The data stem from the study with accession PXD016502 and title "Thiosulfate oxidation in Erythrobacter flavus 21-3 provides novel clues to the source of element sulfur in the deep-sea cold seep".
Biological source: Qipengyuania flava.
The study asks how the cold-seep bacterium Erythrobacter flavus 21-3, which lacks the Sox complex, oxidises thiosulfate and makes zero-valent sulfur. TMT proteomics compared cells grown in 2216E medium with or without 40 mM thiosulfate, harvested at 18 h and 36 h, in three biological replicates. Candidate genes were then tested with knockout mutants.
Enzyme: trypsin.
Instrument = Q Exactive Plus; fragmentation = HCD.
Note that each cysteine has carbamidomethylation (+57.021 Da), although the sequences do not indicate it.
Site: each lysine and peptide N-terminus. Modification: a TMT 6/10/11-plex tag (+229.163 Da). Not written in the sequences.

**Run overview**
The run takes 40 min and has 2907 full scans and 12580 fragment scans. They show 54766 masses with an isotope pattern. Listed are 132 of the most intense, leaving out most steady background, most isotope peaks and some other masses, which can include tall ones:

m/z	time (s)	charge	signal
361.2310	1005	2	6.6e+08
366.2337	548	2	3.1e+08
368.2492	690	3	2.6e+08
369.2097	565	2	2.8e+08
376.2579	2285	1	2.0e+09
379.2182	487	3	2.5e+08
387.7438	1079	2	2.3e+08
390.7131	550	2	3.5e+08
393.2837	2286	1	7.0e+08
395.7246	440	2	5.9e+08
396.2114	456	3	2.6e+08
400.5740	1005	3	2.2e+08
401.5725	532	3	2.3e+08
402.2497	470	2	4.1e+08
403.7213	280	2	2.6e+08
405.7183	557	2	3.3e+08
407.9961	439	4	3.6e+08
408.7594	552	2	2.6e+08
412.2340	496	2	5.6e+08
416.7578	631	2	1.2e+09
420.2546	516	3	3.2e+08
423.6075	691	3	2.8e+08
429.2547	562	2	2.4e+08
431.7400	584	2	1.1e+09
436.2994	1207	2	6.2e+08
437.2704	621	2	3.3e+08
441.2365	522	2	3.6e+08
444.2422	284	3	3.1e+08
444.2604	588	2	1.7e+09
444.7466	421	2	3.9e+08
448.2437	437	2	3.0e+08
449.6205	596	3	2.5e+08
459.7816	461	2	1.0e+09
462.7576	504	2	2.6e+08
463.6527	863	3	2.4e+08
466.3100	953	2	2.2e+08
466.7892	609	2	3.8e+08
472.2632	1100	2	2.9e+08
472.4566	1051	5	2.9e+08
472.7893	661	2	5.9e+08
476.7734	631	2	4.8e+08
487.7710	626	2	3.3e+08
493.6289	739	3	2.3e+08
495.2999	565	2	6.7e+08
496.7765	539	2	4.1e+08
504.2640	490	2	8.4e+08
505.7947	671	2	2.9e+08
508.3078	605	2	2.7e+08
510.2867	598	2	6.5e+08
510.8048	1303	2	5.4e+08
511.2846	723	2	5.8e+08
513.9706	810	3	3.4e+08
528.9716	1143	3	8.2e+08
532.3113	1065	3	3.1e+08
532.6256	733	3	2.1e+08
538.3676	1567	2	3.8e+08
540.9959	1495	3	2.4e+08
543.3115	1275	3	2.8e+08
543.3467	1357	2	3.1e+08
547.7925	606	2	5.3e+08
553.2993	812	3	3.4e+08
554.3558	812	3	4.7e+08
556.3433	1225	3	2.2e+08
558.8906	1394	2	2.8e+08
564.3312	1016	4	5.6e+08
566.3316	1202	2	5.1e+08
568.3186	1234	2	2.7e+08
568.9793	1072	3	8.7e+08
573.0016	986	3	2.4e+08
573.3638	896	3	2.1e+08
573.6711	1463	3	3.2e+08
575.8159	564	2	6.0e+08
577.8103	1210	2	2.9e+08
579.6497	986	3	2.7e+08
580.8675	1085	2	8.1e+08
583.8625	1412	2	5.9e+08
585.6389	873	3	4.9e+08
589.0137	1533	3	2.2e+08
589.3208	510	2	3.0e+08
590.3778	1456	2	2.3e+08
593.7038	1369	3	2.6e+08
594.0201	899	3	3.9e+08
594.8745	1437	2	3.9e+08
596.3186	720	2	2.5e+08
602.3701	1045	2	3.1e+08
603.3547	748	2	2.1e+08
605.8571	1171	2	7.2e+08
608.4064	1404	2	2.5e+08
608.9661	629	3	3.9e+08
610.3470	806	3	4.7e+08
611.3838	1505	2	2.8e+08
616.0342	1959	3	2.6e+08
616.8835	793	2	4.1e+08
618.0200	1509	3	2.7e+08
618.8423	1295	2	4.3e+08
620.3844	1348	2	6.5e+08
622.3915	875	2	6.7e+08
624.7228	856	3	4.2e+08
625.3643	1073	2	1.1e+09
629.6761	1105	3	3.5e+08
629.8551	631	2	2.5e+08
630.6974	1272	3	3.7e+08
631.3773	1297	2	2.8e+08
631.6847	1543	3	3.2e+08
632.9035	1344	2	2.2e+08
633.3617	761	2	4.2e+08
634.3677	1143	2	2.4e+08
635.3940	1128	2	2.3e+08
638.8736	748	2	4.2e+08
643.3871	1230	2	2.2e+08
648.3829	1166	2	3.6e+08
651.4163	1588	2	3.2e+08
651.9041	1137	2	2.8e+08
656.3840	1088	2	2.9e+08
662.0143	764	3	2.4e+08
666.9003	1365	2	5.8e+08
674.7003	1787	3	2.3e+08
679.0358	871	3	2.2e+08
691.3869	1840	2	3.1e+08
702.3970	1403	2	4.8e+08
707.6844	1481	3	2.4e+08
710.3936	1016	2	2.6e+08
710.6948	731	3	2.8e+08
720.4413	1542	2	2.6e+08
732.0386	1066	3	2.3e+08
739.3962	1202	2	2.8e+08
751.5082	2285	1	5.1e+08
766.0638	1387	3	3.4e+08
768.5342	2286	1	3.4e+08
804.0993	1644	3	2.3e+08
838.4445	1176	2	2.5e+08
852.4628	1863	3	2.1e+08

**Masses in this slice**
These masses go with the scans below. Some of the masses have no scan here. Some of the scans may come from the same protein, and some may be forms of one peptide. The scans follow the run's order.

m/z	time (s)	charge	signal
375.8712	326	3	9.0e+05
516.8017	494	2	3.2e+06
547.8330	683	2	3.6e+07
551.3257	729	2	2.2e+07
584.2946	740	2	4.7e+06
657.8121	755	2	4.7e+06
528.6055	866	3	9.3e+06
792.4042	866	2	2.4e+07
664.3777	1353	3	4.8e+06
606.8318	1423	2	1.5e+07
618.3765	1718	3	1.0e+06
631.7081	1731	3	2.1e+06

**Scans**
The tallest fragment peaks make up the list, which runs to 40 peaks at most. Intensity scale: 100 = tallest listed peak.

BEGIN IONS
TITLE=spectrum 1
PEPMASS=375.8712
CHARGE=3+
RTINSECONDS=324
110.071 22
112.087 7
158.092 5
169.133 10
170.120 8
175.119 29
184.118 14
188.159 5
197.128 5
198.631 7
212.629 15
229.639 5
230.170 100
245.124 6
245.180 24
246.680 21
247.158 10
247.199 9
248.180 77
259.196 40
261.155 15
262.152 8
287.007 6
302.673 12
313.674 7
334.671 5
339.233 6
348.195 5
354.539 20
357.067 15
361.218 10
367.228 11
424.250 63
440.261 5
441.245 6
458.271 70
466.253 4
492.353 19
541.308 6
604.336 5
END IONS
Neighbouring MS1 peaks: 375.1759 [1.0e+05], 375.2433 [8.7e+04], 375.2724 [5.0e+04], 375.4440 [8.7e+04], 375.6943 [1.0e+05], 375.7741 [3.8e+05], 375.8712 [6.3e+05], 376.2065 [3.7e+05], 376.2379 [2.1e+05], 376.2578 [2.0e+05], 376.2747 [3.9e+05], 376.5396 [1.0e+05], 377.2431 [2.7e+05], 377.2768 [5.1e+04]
Best match: HGPM[Oxidation]PVSR [high, 99%]
Source protein: ATP synthase subunit beta (EKJ_05660, A0A3T1CFG5, Qipengyuania flava)
Labelled peaks: 230.170 (intact tag); 458.271 (y4); 424.250 (b2); 175.119 (y1); 110.071 (immonium H); 354.539 (p-CH4SO(3+)); 212.629 (b2(2+)); 261.155 (b3(2+)); 184.118 (b1(2+)); 367.228 (b1); 361.218 (y3); 169.133 (int PV-CO); 262.152 (y2); 112.087 (immonium R-NH3); 339.233 (a1); 441.245 (y4-NH3); 541.308 (y5-CH4SO); 245.124 (y2-NH3); 158.092 (y1-NH3); 229.639 (y4(2+)); 197.128 (int PV); 334.671 (b4(2+)); 604.336 (b4-CH4SO); 440.261 (y4-H2O)

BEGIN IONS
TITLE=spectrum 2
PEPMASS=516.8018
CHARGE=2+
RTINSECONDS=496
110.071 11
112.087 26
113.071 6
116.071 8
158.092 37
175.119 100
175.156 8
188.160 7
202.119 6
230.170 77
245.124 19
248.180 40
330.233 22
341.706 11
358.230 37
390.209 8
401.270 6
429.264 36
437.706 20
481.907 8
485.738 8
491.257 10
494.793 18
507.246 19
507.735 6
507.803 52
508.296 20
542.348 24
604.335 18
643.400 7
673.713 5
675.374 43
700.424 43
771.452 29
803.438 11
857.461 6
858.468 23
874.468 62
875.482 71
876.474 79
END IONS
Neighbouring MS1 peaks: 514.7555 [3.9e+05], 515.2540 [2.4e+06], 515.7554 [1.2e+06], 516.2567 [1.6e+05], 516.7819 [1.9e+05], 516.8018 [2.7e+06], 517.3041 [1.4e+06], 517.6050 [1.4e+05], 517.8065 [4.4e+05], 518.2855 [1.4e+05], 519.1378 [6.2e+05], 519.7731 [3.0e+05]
Best match: QALTGASR [high, 99%]
Source protein: Cobaltochelatase subunit CobT (EKJ_22540, A0A3T1CK97, Qipengyuania flava)
Labelled peaks: 175.119 (y1); 230.170 (intact tag); 507.803 (p-H2O(2+)); 700.424 (b5); 675.374 (y7); 158.092 (y1-NH3); 358.230 (b1); 429.264 (b2); 771.452 (b6); 112.087 (immonium R-NH3); 542.348 (b3); 330.233 (a1); 508.296 (p-NH3(2+)); 245.124 (y2-NH3); 604.335 (y6); 491.257 (y5); 390.209 (y4); 643.400 (b4); 401.270 (a2)

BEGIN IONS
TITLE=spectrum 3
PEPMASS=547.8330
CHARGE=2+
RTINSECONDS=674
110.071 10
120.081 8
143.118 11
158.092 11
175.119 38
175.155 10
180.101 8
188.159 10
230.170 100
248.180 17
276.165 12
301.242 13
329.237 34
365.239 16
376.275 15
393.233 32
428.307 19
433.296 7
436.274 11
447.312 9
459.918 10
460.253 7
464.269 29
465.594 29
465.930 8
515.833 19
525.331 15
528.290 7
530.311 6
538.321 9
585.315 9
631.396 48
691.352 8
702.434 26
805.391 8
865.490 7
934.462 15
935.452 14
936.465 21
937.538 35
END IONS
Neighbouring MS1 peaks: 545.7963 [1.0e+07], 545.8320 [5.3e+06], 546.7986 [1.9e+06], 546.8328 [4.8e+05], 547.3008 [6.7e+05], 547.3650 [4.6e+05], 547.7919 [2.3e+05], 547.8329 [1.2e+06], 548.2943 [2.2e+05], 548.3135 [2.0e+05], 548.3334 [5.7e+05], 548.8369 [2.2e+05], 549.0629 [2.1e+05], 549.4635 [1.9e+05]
Best match: VVFLMTR [low, 40%]
Source protein: Flagellar biosynthetic protein FliR (fliR, A0A5P6NEL3, Qipengyuania flava), if the peptide is right
Labelled peaks: 230.170 (intact tag); 175.119 (y1); 329.237 (b1); 428.307 (b2); 301.242 (a1); 276.165 (y2); 158.092 (y1-NH3); 120.081 (immonium F)

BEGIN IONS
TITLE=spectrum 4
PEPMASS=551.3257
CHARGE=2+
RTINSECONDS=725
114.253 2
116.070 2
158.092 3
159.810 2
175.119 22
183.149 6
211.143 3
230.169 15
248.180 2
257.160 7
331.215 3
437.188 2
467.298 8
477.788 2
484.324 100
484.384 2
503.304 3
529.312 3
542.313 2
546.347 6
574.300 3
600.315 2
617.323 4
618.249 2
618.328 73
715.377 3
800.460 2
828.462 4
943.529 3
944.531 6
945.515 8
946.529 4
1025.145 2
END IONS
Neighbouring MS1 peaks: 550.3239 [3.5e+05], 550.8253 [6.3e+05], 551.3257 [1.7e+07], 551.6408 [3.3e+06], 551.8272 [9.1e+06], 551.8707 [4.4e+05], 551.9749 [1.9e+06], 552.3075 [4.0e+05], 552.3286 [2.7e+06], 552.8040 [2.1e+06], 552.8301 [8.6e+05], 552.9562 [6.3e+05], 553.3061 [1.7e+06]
Best match: TATDPIVR [high, 99%]
Source protein: Cobaltochelatase subunit CobT (EKJ_22540, A0A3T1CK97, Qipengyuania flava)
Labelled peaks: 484.324 (y4); 618.328 (b4); 175.119 (y1); 230.169 (intact tag); 467.298 (y4-NH3); 257.160 (y2-NH3); 183.149 (int PI-CO); 828.462 (b6); 715.377 (b5); 211.143 (int PI); 503.304 (b3); 158.092 (y1-NH3); 331.215 (b1); 542.313 (p-H2O(2+)); 600.315 (b4-H2O)

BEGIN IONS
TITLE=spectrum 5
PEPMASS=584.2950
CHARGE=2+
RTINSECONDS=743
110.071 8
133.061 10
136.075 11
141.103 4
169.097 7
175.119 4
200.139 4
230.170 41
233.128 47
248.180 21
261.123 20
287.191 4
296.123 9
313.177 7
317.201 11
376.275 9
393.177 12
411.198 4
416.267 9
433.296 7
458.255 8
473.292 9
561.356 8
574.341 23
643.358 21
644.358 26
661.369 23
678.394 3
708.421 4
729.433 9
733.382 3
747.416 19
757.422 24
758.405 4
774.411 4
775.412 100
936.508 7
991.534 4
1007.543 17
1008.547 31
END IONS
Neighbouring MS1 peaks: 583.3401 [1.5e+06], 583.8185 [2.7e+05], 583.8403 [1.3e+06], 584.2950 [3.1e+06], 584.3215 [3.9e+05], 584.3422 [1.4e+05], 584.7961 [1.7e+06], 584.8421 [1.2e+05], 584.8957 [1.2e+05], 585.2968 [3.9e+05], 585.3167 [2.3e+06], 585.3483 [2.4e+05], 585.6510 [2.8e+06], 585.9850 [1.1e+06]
Best match: SVGTSNPYN [high, 99%]
Source protein: Small ribosomal subunit protein uS5 (rpsE, A0A222EUM3, Qipengyuania flava)
Labelled peaks: 775.412 (b6); 230.170 (intact tag); 574.341 (b4); 661.369 (b5); 643.358 (b5-H2O); 747.416 (a6); 393.177 (y3); 317.201 (b1); 136.075 (immonium Y); 133.061 (y1); 473.292 (b3); 416.267 (b2); 296.123 (y2)

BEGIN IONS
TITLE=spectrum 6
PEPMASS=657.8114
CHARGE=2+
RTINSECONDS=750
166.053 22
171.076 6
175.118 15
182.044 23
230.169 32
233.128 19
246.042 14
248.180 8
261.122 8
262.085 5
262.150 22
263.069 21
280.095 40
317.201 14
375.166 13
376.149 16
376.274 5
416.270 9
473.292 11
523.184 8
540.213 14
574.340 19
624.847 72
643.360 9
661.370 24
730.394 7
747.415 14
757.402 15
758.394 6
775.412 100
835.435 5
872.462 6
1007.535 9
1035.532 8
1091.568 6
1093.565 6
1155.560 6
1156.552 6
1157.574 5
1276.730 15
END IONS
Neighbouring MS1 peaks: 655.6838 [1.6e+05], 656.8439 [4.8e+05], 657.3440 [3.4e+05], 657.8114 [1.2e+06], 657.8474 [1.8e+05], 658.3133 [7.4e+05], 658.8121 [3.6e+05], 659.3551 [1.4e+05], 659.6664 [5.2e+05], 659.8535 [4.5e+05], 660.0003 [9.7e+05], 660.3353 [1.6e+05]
Compared with scan 5, this peptide measures about 147.03 Da heavier. Shared peaks include that scan's b1, b2, b3, b4, b5 and b6. Shifted by that mass: scan 5's y1 to 280.095 (y2 here), y3 to 540.213 (y4 here).
Best match: SVGTSNPYNM[Oxidation] [high, 99%]
Source protein: Small ribosomal subunit protein uS5 (rpsE, A0A222EUM3, Qipengyuania flava)
Labelled peaks: 775.412 (b6); 280.095 (y2); 230.169 (intact tag); 661.370 (b5); 166.053 (y1); 263.069 (y2-NH3); 233.128 (int PY-CO); 574.340 (b4); 757.402 (b6-H2O); 317.201 (b1); 540.213 (y4); 747.415 (a6); 375.166 (int NPY); 473.292 (b3); 1007.535 (a8); 643.360 (b5-H2O); 416.270 (b2); 261.122 (int PY); 1035.532 (b8); 523.184 (y4-NH3); 872.462 (b7); 262.085 (y2-H2O)

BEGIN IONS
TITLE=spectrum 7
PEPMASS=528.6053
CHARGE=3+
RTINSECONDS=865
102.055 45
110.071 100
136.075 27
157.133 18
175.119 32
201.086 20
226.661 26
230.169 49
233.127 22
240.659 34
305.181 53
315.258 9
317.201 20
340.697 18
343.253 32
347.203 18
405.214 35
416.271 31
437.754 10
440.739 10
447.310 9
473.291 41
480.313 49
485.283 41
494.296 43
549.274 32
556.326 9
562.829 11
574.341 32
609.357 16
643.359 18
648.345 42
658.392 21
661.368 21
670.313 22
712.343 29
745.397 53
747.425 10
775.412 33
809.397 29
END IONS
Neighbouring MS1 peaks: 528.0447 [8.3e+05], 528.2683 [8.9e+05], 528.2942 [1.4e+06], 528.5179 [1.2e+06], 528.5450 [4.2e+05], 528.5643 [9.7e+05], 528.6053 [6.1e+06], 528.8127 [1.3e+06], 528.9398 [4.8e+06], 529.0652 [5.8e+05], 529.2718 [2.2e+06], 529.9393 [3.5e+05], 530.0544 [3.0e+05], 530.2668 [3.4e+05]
Relative to scan 6, the neutral mass is about 269.19 Da heavier. The peaks in common include that scan's b1, b2, b3, b4, b5 and b6. Shifted by that mass: scan 6's y2 to 549.274 (y4 here), y4 to 809.397 (y6 here).
Best match: SVGTSNPYNM[Oxidation]IR [high, 99%]
Source protein: Small ribosomal subunit protein uS5 (rpsE, A0A222EUM3, Qipengyuania flava)
Labelled peaks: 745.397 (y6-CH4SO); 230.169 (intact tag); 648.345 (y5-CH4SO); 485.283 (y4-CH4SO); 473.291 (b3); 775.412 (b6); 574.341 (b4); 549.274 (y4); 175.119 (y1); 416.271 (b2); 809.397 (y6); 712.343 (y5); 136.075 (immonium Y); 661.368 (b5); 317.201 (b1); 643.359 (b5-H2O); 556.326 (b4-H2O)

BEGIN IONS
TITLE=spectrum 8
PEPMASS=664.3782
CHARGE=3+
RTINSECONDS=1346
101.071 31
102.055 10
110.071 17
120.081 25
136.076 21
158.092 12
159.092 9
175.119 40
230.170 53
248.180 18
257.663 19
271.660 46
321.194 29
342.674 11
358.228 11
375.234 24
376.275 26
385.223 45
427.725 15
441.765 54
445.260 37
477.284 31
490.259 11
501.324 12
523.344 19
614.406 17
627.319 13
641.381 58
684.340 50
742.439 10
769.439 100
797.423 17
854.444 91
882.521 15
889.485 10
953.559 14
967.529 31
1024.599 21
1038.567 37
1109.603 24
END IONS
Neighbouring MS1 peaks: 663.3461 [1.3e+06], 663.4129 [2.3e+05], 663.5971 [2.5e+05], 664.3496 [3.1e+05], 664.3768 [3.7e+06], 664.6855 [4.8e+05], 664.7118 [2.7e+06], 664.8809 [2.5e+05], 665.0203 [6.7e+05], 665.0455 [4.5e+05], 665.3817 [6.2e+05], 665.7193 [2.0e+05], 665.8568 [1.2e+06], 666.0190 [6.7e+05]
Best match: QSPVQLAAIGIGHDVTR [high, 99%]
Source protein: Cobaltochelatase subunit CobT (EKJ_22540, A0A3T1CK97, Qipengyuania flava)
Labelled peaks: 769.439 (b5); 854.444 (y8); 641.381 (b4); 230.170 (intact tag); 684.340 (y6); 175.119 (y1); 445.260 (b2); 1038.567 (y10); 967.529 (y9); 101.071 (immonium Q); 375.234 (y3); 1109.603 (y11); 1024.599 (b8); 797.423 (y7); 110.071 (immonium H); 882.521 (b6); 427.725 (y8(2+)); 953.559 (b7); 627.319 (y5); 158.092 (y1-NH3); 490.259 (y4); 342.674 (y6(2+)); 358.228 (b1)

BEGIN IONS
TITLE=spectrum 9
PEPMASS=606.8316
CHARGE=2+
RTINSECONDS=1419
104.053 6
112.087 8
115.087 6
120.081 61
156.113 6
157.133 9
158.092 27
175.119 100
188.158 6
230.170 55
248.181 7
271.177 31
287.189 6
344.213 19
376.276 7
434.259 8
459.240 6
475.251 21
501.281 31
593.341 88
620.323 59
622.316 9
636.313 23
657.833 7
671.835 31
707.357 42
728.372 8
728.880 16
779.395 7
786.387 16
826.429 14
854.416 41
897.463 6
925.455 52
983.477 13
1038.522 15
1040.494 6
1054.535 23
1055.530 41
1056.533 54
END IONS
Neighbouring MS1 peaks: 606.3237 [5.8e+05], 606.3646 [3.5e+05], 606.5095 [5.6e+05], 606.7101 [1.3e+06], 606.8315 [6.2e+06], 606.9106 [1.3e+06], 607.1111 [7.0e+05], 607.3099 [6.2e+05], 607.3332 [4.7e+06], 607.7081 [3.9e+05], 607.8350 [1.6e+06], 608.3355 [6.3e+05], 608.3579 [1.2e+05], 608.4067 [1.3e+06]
Best match: GFADSFALR [high, 99%]
Source protein: Cobaltochelatase subunit CobT (EKJ_22540, A0A3T1CK97, Qipengyuania flava)
Labelled peaks: 175.119 (y1); 593.341 (y5); 120.081 (immonium F); 620.323 (b4); 230.170 (intact tag); 925.455 (b7); 707.357 (b5); 854.416 (b6); 271.177 (y2-NH3); 158.092 (y1-NH3); 826.429 (a6); 112.087 (immonium R-NH3); 434.259 (b2); 779.395 (y7); 897.463 (a7); 287.189 (b1)

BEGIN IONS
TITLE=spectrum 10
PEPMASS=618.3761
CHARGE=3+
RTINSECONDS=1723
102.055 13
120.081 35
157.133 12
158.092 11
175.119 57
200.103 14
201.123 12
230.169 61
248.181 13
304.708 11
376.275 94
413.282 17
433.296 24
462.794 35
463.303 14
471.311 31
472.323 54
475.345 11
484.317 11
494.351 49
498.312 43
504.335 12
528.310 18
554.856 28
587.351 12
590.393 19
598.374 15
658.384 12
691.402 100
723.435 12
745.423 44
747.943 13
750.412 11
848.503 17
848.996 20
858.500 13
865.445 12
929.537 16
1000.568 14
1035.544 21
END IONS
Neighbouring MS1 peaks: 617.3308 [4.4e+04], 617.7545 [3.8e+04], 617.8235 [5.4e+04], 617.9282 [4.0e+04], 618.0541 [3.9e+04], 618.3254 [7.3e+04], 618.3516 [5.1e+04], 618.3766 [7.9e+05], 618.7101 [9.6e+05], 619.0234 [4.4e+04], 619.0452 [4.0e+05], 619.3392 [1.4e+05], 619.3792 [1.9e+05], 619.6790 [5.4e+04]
Best match: GRPISIAAISADILAR [high, 99%]
Source protein: Cobaltochelatase subunit CobT (EKJ_22540, A0A3T1CK97, Qipengyuania flava)
Labelled peaks: 691.402 (b12(2+)); 230.169 (intact tag); 175.119 (y1); 472.323 (y4); 745.423 (y7); 498.312 (b8(2+)); 462.794 (b7(2+)); 554.856 (b9(2+)); 929.537 (y9); 598.374 (b10(2+)); 1000.568 (y10); 747.943 (b13(2+)); 858.500 (y8); 658.384 (y6); 201.123 (int IS); 587.351 (y5); 723.435 (b5-NH3); 158.092 (y1-NH3)

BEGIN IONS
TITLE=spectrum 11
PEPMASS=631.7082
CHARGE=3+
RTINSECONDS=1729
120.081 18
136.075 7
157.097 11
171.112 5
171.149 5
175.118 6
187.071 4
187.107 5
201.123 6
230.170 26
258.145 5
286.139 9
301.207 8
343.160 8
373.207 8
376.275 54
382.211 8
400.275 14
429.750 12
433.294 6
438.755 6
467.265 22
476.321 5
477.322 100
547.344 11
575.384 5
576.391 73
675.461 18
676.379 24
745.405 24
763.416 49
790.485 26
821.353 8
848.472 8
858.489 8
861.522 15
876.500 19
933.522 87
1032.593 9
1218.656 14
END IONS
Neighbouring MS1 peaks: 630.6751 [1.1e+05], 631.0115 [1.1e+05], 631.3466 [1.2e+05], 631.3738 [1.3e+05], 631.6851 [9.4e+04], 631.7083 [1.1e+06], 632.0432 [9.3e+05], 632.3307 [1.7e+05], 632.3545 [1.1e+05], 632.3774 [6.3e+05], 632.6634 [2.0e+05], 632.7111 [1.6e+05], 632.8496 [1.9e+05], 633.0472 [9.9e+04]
Best match: AVFESLGVADVVTK [high, 99%]
Source protein: Small ribosomal subunit protein uS5 (rpsE, A0A222EUM3, Qipengyuania flava)
Labelled peaks: 477.322 (y2); 933.522 (b7); 576.391 (y3); 376.275 (y1); 763.416 (b5); 790.485 (y5); 230.170 (intact tag); 676.379 (b4); 745.405 (b5-H2O); 876.500 (b6); 120.081 (immonium F); 675.461 (y4); 861.522 (y6); 1218.656 (b10); 400.275 (b2); 157.097 (int GV); 547.344 (b3); 286.139 (int VAD); 1032.593 (b8); 858.489 (b6-H2O); 343.160 (int GVAD); 301.207 (b1); 201.123 (int SL); 258.145 (int SLG); 171.112 (int LG); 187.071 (int AD)

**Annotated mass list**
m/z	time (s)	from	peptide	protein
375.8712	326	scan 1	HGPM[Oxidation]PVSR	ATP synthase subunit beta (A0A3T1CFG5)
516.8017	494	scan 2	QALTGASR	Cobaltochelatase subunit CobT (A0A3T1CK97)
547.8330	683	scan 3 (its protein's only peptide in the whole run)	VVFLMTR (only a guess)	fliR, if the peptide is right (rests on one peptide)
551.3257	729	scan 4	TATDPIVR	Cobaltochelatase subunit CobT (A0A3T1CK97)
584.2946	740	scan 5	SVGTSNPYN	rpsE
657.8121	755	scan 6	SVGTSNPYNM[Oxidation]	rpsE
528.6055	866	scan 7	SVGTSNPYNM[Oxidation]IR	rpsE
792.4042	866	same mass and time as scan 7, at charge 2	SVGTSNPYNM[Oxidation]IR	rpsE
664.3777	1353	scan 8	QSPVQLAAIGIGHDVTR	Cobaltochelatase subunit CobT (A0A3T1CK97)
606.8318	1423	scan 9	GFADSFALR	Cobaltochelatase subunit CobT (A0A3T1CK97)
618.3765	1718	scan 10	GRPISIAAISADILAR	Cobaltochelatase subunit CobT (A0A3T1CK97)
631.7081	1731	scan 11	AVFESLGVADVVTK	rpsE

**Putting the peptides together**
- Scans 2, 4, 8, 9 and 10: 5 peptides of Cobaltochelatase subunit CobT (EKJ_22540, A0A3T1CK97, Qipengyuania flava). These scans cover residues 12-19, 62-70, 124-131, 414-429 and 562-578 of its 608 residues.
- Scans 5, 6, 7 and 11: 4 peptides of Small ribosomal subunit protein uS5 (rpsE, A0A222EUM3, Qipengyuania flava). These scans cover residues 187-212 of its 258 residues.